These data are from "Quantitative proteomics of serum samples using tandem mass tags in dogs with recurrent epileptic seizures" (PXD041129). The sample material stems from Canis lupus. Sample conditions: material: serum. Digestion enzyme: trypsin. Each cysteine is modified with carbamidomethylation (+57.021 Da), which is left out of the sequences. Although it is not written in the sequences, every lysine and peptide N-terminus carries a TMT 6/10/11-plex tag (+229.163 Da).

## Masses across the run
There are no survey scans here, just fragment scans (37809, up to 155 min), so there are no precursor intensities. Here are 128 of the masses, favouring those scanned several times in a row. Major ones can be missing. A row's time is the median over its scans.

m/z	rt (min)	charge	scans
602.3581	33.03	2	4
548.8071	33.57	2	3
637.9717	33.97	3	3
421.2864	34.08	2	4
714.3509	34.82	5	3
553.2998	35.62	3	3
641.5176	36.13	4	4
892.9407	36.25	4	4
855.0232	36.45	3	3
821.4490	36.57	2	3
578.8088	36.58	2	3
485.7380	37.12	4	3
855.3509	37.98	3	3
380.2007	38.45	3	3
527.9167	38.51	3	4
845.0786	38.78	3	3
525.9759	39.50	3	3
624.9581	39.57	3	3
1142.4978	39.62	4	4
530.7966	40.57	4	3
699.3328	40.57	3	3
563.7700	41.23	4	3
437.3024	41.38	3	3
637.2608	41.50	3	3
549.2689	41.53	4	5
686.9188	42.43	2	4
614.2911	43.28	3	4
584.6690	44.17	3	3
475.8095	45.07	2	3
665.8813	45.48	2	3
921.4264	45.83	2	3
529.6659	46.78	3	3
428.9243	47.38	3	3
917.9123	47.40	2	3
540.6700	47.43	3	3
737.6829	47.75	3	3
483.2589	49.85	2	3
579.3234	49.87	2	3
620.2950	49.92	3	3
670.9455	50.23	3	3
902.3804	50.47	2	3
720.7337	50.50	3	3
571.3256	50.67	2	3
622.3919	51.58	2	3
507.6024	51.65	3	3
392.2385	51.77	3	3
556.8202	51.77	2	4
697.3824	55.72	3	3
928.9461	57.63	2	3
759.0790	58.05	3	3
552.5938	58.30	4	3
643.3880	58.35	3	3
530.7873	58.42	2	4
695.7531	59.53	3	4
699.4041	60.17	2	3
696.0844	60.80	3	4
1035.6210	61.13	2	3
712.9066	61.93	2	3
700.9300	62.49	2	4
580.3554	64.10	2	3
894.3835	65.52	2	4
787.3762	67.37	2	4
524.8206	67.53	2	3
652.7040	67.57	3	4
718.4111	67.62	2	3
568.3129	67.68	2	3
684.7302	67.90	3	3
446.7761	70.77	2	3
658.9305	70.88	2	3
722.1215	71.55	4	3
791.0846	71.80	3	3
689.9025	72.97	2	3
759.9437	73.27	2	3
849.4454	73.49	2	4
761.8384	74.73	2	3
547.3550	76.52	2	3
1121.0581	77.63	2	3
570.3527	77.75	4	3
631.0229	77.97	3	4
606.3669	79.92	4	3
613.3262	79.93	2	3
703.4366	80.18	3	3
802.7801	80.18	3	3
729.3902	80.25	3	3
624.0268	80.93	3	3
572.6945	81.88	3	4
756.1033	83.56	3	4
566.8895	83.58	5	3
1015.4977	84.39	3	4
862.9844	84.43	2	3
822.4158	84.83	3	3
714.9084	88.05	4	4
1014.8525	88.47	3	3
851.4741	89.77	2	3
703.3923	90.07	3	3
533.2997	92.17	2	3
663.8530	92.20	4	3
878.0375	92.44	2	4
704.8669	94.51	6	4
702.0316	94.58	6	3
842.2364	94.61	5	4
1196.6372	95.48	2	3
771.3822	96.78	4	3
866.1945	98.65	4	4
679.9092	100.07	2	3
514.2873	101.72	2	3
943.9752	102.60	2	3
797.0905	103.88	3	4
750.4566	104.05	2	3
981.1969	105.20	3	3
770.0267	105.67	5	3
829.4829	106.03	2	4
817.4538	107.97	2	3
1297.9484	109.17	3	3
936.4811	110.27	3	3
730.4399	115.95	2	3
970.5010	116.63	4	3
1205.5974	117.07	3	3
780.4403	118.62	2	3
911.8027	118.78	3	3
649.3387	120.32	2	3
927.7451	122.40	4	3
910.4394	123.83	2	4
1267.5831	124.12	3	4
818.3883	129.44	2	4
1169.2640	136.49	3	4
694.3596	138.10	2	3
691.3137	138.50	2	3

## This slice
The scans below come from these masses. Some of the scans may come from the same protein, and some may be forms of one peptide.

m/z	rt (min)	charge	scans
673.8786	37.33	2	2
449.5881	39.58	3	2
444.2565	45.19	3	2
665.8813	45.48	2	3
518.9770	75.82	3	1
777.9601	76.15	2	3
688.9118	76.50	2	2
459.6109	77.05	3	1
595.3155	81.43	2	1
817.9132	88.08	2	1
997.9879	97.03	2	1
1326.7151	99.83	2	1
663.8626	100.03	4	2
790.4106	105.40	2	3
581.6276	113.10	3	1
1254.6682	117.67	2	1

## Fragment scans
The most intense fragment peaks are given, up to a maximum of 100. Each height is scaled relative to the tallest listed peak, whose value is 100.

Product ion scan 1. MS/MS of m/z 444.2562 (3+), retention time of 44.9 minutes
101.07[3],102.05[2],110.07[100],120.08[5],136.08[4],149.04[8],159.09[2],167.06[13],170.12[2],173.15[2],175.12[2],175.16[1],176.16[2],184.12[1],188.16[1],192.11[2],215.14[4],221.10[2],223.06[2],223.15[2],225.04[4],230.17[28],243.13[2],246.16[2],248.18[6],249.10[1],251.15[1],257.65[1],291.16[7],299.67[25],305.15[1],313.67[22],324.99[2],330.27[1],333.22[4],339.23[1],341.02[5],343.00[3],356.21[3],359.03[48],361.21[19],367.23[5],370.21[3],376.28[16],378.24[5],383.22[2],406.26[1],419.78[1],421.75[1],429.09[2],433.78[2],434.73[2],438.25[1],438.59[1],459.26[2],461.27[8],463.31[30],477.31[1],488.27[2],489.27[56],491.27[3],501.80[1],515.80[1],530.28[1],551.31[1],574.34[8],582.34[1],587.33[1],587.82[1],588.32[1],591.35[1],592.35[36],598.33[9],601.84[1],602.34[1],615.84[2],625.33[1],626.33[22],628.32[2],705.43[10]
Labelled peaks:
y1	376.28
y2	463.31
y3	592.35
y4	705.43
y5²⁺	421.75
b1	361.21
b2	489.27
b3	626.33
b3²⁺	313.67
b4²⁺	370.21
b5²⁺	434.73
y2-H2O²⁺	223.15
y3-H2O	574.34
b3-NH3²⁺	305.15
a1	333.22
a2	461.27
a3	598.33
parent-H2O³⁺	438.25
internal LE-CO	215.14
internal LE	243.13
internal HL	251.15
immonium Q	101.07
immonium E	102.05
immonium H	110.07
tag ion	230.17
parent-H2O³⁺ 13C	438.59
Top hit: MQHLESK
Match probability: 0.99

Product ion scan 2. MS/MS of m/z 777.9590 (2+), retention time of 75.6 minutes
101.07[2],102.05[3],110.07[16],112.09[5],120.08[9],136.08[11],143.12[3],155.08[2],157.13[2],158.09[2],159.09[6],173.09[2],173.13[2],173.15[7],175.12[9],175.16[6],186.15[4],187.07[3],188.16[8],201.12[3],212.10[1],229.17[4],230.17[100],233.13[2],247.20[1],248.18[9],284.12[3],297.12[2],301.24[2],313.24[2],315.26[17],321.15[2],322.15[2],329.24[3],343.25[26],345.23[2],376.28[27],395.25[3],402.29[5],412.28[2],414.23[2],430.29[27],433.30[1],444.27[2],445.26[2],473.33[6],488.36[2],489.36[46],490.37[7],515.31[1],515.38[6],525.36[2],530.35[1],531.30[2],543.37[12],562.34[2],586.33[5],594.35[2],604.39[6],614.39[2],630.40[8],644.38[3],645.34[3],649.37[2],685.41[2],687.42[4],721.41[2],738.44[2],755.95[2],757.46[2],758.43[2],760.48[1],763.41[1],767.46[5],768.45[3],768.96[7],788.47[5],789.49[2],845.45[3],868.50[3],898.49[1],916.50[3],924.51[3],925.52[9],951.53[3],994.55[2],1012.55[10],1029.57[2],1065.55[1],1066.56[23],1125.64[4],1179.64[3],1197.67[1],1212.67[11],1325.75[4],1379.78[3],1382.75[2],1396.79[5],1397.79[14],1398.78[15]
Labelled peaks:
y1	376.28
y2	489.36
y3	604.39
y4	767.46
y5	868.50
y6	925.52
y7	1012.55
y8	1125.64
y9	1212.67
b1	343.25
b2	430.29
b3	543.37
b4	630.40
b5	687.42
b6	788.47
b7	951.53
b8	1066.56
b9	1179.64
b2-H2O	412.28
b3-H2O	525.36
a1	315.26
a2	402.29
a3	515.38
a6	760.48
parent-H2O²⁺	768.96
internal SI-CO	173.13
internal SI	201.12
immonium Y	136.08
tag ion	230.17
Top hit: LSISGTYDLK
Match probability: 0.99

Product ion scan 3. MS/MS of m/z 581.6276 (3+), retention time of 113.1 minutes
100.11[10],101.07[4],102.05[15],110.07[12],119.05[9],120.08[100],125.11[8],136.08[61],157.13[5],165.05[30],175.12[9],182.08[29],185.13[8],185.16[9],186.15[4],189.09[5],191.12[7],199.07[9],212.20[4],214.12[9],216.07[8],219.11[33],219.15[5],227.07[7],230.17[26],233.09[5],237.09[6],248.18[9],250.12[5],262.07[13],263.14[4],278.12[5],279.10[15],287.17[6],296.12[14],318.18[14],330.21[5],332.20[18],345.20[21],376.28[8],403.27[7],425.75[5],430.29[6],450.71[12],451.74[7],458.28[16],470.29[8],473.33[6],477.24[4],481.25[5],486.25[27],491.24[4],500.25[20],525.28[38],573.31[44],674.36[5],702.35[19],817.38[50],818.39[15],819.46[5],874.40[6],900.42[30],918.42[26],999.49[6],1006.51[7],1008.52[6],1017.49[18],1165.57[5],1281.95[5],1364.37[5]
Labelled peaks:
y1	182.08
y2	296.12
b1	345.20
b2	458.28
b3	573.31
b4	702.35
b5	817.38
b6	918.42
b7	1017.49
y2-H2O	278.12
y2-NH3	279.10
b6-H2O	900.42
b7-H2O	999.49
a2	430.29
a4	674.36
internal AL-CO	157.13
internal AL	185.13
internal FA-CO	191.12
internal VN	214.12
internal FA	219.11
internal VFA	318.18
internal FAL	332.20
immonium E	102.05
immonium F	120.08
immonium Y	136.08
tag ion	230.17
Top hit: DLDEDTVFALVNY
Match probability: 0.99

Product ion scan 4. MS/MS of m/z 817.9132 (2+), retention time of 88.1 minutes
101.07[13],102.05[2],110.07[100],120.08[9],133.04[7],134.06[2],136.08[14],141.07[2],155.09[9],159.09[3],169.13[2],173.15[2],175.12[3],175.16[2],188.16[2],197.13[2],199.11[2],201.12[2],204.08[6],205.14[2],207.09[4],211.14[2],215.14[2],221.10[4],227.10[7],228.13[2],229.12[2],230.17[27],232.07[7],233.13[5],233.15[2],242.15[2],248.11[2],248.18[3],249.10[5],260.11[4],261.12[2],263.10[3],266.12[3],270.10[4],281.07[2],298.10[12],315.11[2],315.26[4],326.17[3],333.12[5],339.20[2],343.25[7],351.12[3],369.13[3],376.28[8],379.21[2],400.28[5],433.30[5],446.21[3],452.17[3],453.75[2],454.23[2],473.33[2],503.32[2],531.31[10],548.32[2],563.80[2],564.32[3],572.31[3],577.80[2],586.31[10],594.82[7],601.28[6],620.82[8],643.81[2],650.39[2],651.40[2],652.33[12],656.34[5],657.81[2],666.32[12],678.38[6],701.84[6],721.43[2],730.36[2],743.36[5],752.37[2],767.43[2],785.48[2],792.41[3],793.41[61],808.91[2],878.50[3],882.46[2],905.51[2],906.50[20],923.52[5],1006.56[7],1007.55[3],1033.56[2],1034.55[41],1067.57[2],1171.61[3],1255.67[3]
Labelled peaks:
y2	233.15
y5	601.28
b1	343.25
b2	400.28
b3	531.31
b4	678.38
b5	793.41
b6	906.50
b7	1034.55
b8	1171.61
b8²⁺	586.31
b9²⁺	666.32
b10²⁺	701.84
b11²⁺	752.37
y2-H2O	215.14
y4-H2O	446.21
b8-NH3²⁺	577.80
b9-NH3²⁺	657.81
b11-H2O²⁺	743.36
a1	315.26
a3	503.32
a4	650.39
a6	878.50
a7	1006.56
parent-H2O²⁺	808.91
internal DI-CO	201.12
internal CA-CO	204.08
internal DI	229.12
internal CA	232.07
internal IQ	242.15
internal FD	263.10
internal QH	266.12
internal HC-CO	270.10
internal HC	298.10
internal CAT-H2O	315.11
internal CAT	333.12
internal HCA	369.13
internal IQH	379.21
immonium Q	101.07
immonium H	110.07
immonium F	120.08
immonium C(cam)	133.04
tag ion	230.17
Top hit: LGMFDIQHCATL
Match probability: 0.99

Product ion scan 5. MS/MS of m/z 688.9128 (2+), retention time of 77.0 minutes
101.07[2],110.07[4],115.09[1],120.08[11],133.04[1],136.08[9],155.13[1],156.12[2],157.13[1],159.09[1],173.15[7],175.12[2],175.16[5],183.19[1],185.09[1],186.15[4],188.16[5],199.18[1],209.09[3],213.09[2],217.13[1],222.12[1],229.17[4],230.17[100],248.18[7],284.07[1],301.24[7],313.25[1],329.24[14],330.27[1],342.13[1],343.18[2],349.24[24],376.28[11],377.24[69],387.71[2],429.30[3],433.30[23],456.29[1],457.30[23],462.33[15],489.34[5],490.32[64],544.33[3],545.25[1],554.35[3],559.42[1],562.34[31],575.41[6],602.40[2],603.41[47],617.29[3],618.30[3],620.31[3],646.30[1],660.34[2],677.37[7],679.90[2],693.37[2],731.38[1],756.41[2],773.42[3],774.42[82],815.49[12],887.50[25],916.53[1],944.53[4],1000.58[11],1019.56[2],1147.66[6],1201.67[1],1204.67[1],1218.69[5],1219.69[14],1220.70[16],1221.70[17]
Labelled peaks:
y1	376.28
y2	433.30
y3	562.34
y4	677.37
y5	774.42
y5²⁺	387.71
y6	887.50
y7	1000.58
b1	377.24
b2	490.32
b3	603.41
b5	815.49
b6	944.53
y3-H2O	544.33
y4-NH3	660.34
y5-H2O	756.41
a1	349.24
a2	462.33
a3	575.41
a6	916.53
parent-H2O²⁺	679.90
internal PD-CO	185.09
internal PD	213.09
internal PDE	342.13
immonium F	120.08
tag ion	230.17
Top hit: FILPDEGK
Match probability: 0.99

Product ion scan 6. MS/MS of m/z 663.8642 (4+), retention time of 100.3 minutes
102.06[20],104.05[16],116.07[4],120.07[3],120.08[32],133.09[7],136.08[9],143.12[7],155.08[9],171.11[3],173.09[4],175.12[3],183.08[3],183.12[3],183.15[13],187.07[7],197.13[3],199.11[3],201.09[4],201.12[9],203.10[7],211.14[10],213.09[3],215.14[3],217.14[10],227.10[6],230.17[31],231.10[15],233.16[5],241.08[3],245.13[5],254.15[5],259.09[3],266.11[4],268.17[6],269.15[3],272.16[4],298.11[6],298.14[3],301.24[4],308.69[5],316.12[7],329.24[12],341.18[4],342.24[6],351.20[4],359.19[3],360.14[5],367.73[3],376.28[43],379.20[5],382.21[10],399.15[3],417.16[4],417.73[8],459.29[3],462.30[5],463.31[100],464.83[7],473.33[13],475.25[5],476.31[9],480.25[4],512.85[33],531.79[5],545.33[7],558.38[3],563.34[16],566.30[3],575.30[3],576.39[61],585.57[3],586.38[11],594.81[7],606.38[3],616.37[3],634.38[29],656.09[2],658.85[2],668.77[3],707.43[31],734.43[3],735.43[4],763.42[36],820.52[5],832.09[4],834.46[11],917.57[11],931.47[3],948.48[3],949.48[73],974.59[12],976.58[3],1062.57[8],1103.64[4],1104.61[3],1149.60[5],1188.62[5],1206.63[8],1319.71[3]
Labelled peaks:
y1	376.28
y2	463.31
y3	576.39
y4	707.43
y5	820.52
y6	917.57
y6²⁺	459.29
y7	974.59
y8	1103.64
b1	329.24
b2	476.31
b3	563.34
b4	634.38
b5	763.42
b6	834.46
b7	949.48
b8	1062.57
b9	1149.60
b10	1206.63
b11	1319.71
y3-H2O	558.38
b3-H2O	545.33
b4-H2O	616.37
b7-H2O	931.47
b10-H2O	1188.62
a1	301.24
a4	606.38
internal GI-CO	143.12
internal GP	155.08
internal GI	171.11
internal AE-CO	173.09
internal AE-H2O	183.08
internal LS-H2O	183.12
internal PL-CO	183.15
internal AD	187.07
internal IT-H2O	197.13
internal AE	201.09
internal LS	201.12
internal TE-CO	203.10
internal PL	211.14
internal TE-H2O	213.09
internal IT	215.14
internal LM-CO	217.14
internal TE	231.10
internal EE-H2O	241.08
internal LM	245.13
internal GIT-H2O	254.15
internal EE	259.09
internal GPL	268.17
internal GIT	272.16
internal EAD-H2O	298.11
internal EAD	316.12
internal SGIT	359.19
internal TEE	360.14
internal TEEG	417.16
immonium E	102.06
immonium M	104.05
immonium F	120.08
tag ion	230.17
Top hit: VFSAEADLSGITEEGPLMLSK
Match probability: 0.90

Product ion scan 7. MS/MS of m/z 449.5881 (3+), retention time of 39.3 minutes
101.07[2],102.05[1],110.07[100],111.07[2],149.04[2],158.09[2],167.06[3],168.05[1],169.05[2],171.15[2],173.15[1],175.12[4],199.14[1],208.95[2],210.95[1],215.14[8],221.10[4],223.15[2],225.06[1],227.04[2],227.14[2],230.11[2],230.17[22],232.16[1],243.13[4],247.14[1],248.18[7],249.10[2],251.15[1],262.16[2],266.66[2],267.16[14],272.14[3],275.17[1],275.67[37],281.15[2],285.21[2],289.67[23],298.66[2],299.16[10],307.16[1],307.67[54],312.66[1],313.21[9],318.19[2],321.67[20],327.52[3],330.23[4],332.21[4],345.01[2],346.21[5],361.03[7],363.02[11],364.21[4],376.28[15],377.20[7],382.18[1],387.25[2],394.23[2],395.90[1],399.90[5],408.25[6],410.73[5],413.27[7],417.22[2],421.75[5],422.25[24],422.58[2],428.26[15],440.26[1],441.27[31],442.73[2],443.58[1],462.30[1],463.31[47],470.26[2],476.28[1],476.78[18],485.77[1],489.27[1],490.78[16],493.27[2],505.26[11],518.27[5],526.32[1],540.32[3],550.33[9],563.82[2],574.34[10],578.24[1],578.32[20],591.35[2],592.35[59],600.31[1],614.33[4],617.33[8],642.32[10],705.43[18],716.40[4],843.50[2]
Compared with scan 1, the neutral mass is about 16.00 Da heavier. The peaks in common include scan 1's y1, y2, y3, y4 and y5²⁺. Moved by the same mass, divided by the ion's charge: that scan's b1 to 377.20, b2 to 505.26, b3 to 642.32, b3²⁺ to 321.67, b5²⁺ to 442.73.
Labelled peaks:
y1	376.28
y2	463.31
y2²⁺	232.16
y3	592.35
y4	705.43
y5²⁺	421.75
b1	377.20
b2	505.26
b3	642.32
b3²⁺	321.67
b5²⁺	442.73
y2-H2O²⁺	223.15
y3-H2O	574.34
b2-CH4SO	441.27
b3-CH4SO	578.32
b3-H2O²⁺	312.66
a3	614.33
parent-CH4SO³⁺	428.26
parent-H2O³⁺	443.58
internal LE-CO	215.14
internal LE	243.13
internal HL	251.15
immonium Q	101.07
immonium E	102.05
immonium H	110.07
tag ion	230.17
Top hit: M[+15.9949]QHLESK
Match probability: 0.99

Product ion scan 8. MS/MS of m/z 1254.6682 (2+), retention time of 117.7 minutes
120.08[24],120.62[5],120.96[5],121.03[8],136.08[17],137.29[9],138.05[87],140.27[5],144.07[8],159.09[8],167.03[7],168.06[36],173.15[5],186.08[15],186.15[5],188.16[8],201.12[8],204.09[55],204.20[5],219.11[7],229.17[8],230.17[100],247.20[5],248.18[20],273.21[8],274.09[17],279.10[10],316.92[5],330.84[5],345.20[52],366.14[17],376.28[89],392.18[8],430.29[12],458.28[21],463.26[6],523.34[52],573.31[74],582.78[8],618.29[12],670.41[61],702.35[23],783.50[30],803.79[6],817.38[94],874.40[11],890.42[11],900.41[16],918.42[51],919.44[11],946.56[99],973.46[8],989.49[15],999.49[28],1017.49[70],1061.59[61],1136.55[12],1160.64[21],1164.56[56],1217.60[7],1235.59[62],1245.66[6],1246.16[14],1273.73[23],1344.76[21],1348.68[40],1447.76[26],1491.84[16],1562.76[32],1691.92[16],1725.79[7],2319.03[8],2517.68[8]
Relative to scan 3, the neutral mass is about 765.46 Da heavier. Recurring here: scan 3's b1, b2, b3, b4, b5, b6 and b7. Moved by the same mass: scan 3's y2 to 1061.59 (y6 here).
Labelled peaks:
y1	376.28
y2	523.34
y3	670.41
y4	783.50
y5	946.56
y6	1061.59
y7	1160.64
y8	1273.73
y9	1344.76
y10	1491.84
b1	345.20
b2	458.28
b3	573.31
b4	702.35
b5	817.38
b6	918.42
b7	1017.49
b8	1164.56
b9	1235.59
b10	1348.68
b11	1447.76
b12	1562.76
b6-H2O	900.41
b7-H2O	999.49
b9-H2O	1217.60
a2	430.29
a6	890.42
a7	989.49
parent-H2O²⁺	1245.66
parent-NH3²⁺	1246.16
internal TV	201.12
internal FA	219.11
internal N[+0.9840]Y	279.10
internal N[+0.9840]YI	392.18
immonium F	120.08
immonium Y	136.08
tag ion	230.17
Top hit: DLDEDTVFALVN[+0.9840]YIFFK
Match probability: 0.99

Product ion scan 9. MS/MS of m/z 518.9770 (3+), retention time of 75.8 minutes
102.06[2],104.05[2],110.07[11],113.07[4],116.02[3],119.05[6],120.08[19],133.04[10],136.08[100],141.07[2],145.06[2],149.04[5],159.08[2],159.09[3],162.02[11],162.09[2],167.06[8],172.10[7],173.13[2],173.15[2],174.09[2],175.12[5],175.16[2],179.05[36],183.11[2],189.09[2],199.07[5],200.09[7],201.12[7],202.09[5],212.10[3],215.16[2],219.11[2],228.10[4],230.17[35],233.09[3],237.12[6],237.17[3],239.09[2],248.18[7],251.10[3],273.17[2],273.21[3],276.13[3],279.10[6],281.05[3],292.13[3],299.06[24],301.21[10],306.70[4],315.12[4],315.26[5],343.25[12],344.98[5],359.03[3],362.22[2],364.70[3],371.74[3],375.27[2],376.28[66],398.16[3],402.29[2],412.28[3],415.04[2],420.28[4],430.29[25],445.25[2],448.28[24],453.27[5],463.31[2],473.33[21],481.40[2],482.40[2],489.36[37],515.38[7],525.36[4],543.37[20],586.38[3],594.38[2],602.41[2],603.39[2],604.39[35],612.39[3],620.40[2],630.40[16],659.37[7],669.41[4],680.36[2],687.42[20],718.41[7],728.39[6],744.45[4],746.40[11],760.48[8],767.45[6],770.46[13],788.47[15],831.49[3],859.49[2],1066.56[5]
The same neutral mass as scan 2, at another charge and at about the same time. Shared peaks include scan 2's b4, b5, b6, b8, y1, y2, y3 and y4.
Labelled peaks:
y1	376.28
y2	489.36
y3	604.39
y4	767.45
b1	343.25
b2	430.29
b3	543.37
b4	630.40
b5	687.42
b6	788.47
b8	1066.56
y3-H2O	586.38
b2-H2O	412.28
b3-H2O	525.36
b4-H2O	612.39
b5-H2O	669.41
b6-H2O	770.46
a1	315.26
a2	402.29
a3	515.38
a4	602.41
a6	760.48
internal GT-H2O	141.07
internal SG	145.06
internal GT	159.08
internal SI-CO	173.13
internal SI-H2O	183.11
internal SI	201.12
internal YD-CO	251.10
internal YD	279.10
immonium Y	136.08
tag ion	230.17
Top hit: LSISGTYDLK
Match probability: 0.99

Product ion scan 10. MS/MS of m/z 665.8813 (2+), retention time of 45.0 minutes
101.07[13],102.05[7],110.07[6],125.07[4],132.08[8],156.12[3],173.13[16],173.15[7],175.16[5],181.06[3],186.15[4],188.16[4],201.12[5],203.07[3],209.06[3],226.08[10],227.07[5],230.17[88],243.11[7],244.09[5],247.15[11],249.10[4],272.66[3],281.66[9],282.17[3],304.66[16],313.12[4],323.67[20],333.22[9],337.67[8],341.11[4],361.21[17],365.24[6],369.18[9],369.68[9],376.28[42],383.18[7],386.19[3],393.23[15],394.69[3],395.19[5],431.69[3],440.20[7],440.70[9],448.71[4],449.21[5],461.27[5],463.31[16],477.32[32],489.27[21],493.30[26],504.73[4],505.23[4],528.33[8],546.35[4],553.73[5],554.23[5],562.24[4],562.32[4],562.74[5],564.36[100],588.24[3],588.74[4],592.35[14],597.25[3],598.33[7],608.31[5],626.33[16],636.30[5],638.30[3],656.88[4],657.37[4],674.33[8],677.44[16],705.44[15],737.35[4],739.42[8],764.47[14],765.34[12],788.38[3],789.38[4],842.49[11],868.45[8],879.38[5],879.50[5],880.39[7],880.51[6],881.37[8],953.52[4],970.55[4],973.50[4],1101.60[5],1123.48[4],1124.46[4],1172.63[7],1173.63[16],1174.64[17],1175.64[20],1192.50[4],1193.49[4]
Same neutral mass as scan 1, at another charge and at about the same time. Recurring here: scan 1's b1, b2, b3, y1, y2, y3 and y4.
Labelled peaks:
y1	376.28
y2	463.31
y3	592.35
y4	705.44
y5	842.49
y6	970.55
b1	361.21
b2	489.27
b3	626.33
b5	868.45
y6-NH3	953.52
a1	333.22
a2	461.27
a3	598.33
parent-H2O²⁺	656.88
parent-NH3²⁺	657.37
immonium Q	101.07
immonium E	102.05
immonium H	110.07
tag ion	230.17
Top hit: MQHLESK
Match probability: 0.99

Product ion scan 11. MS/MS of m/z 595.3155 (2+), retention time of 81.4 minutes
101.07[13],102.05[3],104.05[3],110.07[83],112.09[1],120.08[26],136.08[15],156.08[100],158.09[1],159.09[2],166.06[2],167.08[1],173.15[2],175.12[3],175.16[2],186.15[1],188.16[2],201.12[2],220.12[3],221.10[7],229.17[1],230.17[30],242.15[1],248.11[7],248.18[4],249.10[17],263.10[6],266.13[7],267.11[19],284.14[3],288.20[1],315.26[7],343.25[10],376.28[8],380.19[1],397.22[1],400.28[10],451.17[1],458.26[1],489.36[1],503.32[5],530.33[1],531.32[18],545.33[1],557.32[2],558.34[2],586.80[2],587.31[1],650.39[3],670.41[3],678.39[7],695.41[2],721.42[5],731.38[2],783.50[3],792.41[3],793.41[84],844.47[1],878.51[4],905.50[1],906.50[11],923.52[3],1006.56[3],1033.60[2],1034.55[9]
Compared with scan 4, the neutral mass is about 445.20 Da lighter. The peaks in common include scan 4's b1, b2, b3, b4, b5, b6 and b7. Moved by the same mass: scan 4's y5 to 156.08 (y1 here).
Labelled peaks:
y1	156.08
y2	284.14
y3	397.22
b1	343.25
b2	400.28
b3	531.32
b4	678.39
b5	793.41
b6	906.50
b7	1034.55
y2-H2O	266.13
y2-NH3	267.11
y3-NH3	380.19
y4-NH3²⁺	248.11
a1	315.26
a3	503.32
a4	650.39
a6	878.51
a7	1006.56
parent-NH3²⁺	586.80
internal IQ	242.15
internal FD	263.10
internal GMFD	451.17
immonium Q	101.07
immonium M	104.05
immonium H	110.07
immonium F	120.08
tag ion	230.17
Top hit: LGMFDIQH
Match probability: 0.99

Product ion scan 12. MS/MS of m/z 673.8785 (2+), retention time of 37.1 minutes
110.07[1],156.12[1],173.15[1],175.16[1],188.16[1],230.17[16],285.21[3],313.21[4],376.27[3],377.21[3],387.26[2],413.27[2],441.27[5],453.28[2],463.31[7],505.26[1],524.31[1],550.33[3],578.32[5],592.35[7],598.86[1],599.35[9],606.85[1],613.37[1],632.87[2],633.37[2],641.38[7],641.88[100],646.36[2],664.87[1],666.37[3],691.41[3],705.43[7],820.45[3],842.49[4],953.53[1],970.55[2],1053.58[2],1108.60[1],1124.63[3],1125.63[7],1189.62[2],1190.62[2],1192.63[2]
Same neutral mass as scan 7, in a different charge state, but 2 min earlier. The peaks in common include that scan's b1, b2, y1, y2, y3 and y4.
Labelled peaks:
y1	376.27
y2	463.31
y3	592.35
y4	705.43
y5	842.49
y6	970.55
b1	377.21
b2	505.26
y6-NH3	953.53
b2-CH4SO	441.27
b3-CH4SO	578.32
b4-CH4SO	691.41
b5-CH4SO	820.45
parent-CH4SO²⁺	641.88
parent-H2O²⁺	664.87
immonium H	110.07
tag ion	230.17
Top hit: M[+15.9949]QHLESK
Match probability: 0.99

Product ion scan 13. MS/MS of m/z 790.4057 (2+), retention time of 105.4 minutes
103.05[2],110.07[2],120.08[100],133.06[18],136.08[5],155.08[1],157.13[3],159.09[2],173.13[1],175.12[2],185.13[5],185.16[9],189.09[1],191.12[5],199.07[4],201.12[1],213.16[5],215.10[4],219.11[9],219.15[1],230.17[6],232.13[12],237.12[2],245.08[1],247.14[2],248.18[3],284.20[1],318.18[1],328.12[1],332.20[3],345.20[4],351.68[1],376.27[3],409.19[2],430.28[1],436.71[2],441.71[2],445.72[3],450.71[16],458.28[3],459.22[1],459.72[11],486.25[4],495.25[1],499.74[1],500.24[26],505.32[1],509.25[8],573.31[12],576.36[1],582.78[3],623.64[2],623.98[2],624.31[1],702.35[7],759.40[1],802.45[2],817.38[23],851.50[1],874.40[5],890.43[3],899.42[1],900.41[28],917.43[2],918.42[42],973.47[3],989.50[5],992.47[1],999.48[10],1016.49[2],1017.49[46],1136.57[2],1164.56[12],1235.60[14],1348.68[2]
Relative to scan 3, the neutral mass is about 163.06 Da lighter. Recurring here: scan 3's b1, b2, b3, b4, b5, b6 and b7. Shifted by that mass: scan 3's y2 to 133.06 (y1 here).
Labelled peaks:
y1	133.06
y2	232.13
b1	345.20
b2	458.28
b3	573.31
b4	702.35
b5	817.38
b6	918.42
b7	1017.49
b8	1164.56
b9	1235.60
b10	1348.68
y2-NH3	215.10
y9-H2O	989.50
b6-H2O	900.41
b7-H2O	999.48
a2	430.28
a6	890.43
a8	1136.57
internal AL-CO	157.13
internal TV-CO	173.13
internal AL	185.13
internal LV-CO	185.16
internal FA-CO	191.12
internal TV	201.12
internal LV	213.16
internal FA	219.11
internal DE	245.08
internal VF	247.14
internal ALV	284.20
internal VFA	318.18
internal FAL	332.20
immonium F	120.08
tag ion	230.17
Top hit: DLDEDTVFALVN
Match probability: 0.99

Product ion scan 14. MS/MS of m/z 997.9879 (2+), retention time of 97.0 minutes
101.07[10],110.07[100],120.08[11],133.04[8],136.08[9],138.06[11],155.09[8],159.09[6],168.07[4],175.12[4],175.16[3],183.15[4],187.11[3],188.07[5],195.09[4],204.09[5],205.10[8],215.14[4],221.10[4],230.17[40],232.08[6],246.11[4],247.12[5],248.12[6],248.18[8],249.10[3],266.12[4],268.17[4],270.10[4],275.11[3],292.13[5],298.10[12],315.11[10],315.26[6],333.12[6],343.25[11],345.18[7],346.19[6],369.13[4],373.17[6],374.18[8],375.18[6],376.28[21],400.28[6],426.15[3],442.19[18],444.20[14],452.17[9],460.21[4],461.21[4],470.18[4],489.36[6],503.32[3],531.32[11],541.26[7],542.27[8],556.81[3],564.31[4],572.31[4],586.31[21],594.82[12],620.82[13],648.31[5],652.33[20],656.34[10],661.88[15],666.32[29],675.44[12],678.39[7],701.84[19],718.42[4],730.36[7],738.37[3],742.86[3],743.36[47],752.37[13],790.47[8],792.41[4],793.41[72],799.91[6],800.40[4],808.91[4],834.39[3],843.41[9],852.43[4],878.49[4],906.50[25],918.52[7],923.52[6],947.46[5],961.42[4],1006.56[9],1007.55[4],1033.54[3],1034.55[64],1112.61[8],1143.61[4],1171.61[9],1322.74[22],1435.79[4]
Against scan 4, this peptide measures about 360.15 Da heavier. Recurring here: scan 4's b5, b6, b7, b8, b8²⁺, b9²⁺, b10²⁺ and b11²⁺. Shifted by that mass: that scan's y5 to 961.42 (y8 here).
Labelled peaks:
y1	205.10
y2	292.13
y8	961.42
b1	343.25
b2	400.28
b3	531.32
b4	678.39
b5	793.41
b6	906.50
b7	1034.55
b8	1171.61
b8²⁺	586.31
b9²⁺	666.32
b10²⁺	701.84
b11²⁺	752.37
b12²⁺	808.91
b13²⁺	852.43
b11-H2O²⁺	743.36
b12-H2O²⁺	799.91
b12-NH3²⁺	800.40
b13-H2O²⁺	843.41
a1	315.26
a3	503.32
a7	1006.56
a8	1143.61
internal TL	215.14
internal CA	232.08
internal QH	266.12
internal HC-CO	270.10
internal HC	298.10
internal CAT-H2O	315.11
internal CAT	333.12
internal HCA	369.13
internal QHC	426.15
internal HCAT	470.18
immonium Q	101.07
immonium H	110.07
immonium F	120.08
immonium C(cam)	133.04
immonium W	159.09
tag ion	230.17
Top hit: LGMFDIQHCATLSSW
Match probability: 0.99

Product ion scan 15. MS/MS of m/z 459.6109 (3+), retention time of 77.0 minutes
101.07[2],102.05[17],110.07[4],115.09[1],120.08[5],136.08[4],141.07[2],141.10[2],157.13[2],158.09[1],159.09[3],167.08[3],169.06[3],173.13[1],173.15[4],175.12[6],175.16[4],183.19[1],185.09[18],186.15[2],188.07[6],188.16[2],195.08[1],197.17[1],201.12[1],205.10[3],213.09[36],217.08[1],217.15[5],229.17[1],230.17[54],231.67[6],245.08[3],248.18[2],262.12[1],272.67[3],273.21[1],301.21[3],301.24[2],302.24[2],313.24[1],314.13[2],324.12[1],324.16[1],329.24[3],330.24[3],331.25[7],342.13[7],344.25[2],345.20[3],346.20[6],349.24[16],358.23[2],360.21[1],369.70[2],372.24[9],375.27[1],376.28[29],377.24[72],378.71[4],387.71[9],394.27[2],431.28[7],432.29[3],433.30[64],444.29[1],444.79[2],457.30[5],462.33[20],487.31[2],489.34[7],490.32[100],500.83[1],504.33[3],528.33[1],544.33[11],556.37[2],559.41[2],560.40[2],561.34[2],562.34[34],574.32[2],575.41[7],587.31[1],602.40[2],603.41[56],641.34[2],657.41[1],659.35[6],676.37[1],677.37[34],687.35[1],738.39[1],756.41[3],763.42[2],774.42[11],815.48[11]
The same neutral mass as scan 5, in a different charge state and at about the same time. The peaks in common include scan 5's b3, b5, y1, y2, y3, y4, y5 and y5²⁺.
Labelled peaks:
y1	376.28
y2	433.30
y2²⁺	217.15
y3	562.34
y4	677.37
y5	774.42
y5²⁺	387.71
b1	377.24
b2	490.32
b3	603.41
b5	815.48
y3-H2O	544.33
y3-H2O²⁺	272.67
y4-H2O	659.35
y5-H2O	756.41
y5-H2O²⁺	378.71
a1	349.24
a2	462.33
a3	575.41
internal PD-CO	185.09
internal PD	213.09
internal DE-CO	217.08
internal DE	245.08
internal PDE-H2O	324.12
internal PDE	342.13
immonium E	102.05
immonium F	120.08
tag ion	230.17
Top hit: FILPDEGK
Match probability: 0.99

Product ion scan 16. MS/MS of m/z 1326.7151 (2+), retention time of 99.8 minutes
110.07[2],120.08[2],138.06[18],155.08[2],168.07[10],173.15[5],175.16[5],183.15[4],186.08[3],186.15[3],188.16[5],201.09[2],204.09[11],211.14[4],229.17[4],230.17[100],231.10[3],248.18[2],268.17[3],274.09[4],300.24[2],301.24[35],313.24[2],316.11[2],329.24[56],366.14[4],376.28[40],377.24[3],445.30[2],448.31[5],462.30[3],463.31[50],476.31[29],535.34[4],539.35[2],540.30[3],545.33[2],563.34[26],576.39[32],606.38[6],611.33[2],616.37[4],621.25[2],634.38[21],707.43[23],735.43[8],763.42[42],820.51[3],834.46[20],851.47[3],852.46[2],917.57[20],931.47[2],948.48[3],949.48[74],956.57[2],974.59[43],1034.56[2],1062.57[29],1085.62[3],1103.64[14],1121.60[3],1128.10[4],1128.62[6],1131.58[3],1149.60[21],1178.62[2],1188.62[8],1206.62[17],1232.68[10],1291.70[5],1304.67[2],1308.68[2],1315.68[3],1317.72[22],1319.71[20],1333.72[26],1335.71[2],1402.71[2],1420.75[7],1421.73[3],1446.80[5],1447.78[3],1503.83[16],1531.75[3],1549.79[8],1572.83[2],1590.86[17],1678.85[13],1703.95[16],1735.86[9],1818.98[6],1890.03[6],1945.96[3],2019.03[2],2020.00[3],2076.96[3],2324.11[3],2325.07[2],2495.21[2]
Same neutral mass as scan 6, at another charge and at about the same time. Shared peaks include scan 6's b11, y1, y2, y3, y4, y6, y7 and y8.
Labelled peaks:
y1	376.28
y2	463.31
y3	576.39
y4	707.43
y6	917.57
y7	974.59
y8	1103.64
y9	1232.68
y10	1333.72
y11	1446.80
y12	1503.83
y13	1590.86
y14	1703.95
y15	1818.98
b1	329.24
b2	476.31
b3	563.34
b4	634.38
b5	763.42
b6	834.46
b7	949.48
b8	1062.57
b9	1149.60
b10	1206.62
b11	1319.71
b12	1420.75
b13	1549.79
b14	1678.85
b15	1735.86
y2-H2O	445.30
y7-H2O	956.57
y8-H2O	1085.62
b3-H2O	545.33
b4-H2O	616.37
b7-H2O	931.47
b10-H2O	1188.62
a1	301.24
a2	448.31
a3	535.34
a4	606.38
a5	735.43
a11	1291.70
parent-H2O²⁺	1317.72
internal GP	155.08
internal PL-CO	183.15
internal AE	201.09
internal PL	211.14
internal TE	231.10
internal GPL	268.17
internal EAD	316.11
immonium F	120.08
tag ion	230.17
Top hit: VFSAEADLSGITEEGPLMLSK
Match probability: 0.99

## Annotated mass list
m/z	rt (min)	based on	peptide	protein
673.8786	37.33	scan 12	M[+15.9949]QHLESK	SERPINA1
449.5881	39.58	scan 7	M[+15.9949]QHLESK	SERPINA1
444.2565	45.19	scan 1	MQHLESK	SERPINA1
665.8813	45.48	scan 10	MQHLESK	SERPINA1
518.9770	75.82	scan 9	LSISGTYDLK	SERPINA1
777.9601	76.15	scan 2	LSISGTYDLK	SERPINA1
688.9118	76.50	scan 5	FILPDEGK	SERPINA1
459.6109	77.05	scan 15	FILPDEGK	SERPINA1
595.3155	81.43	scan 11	LGMFDIQH	SERPINA1
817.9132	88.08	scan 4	LGMFDIQHCATL	SERPINA1
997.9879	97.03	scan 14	LGMFDIQHCATLSSW	SERPINA1
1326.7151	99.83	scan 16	VFSAEADLSGITEEGPLMLSK	SERPINA1
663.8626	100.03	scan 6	VFSAEADLSGITEEGPLMLSK	SERPINA1
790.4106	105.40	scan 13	DLDEDTVFALVN	SERPINA1
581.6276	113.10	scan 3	DLDEDTVFALVNY	SERPINA1
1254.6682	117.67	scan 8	DLDEDTVFALVN[+0.9840]YIFFK	SERPINA1

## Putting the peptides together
- Scans 1, 2, 3, 4, 5, 6, 7, 8, 9, 10, 11, 12, 13, 14, 15 and 16: 10 peptides of Serpin family A member 1 (SERPINA1, A0A8P0SPL0). These scans cover residues 200-216, 249-263, 277-291, 316-325 and 336-356 of its 419 residues.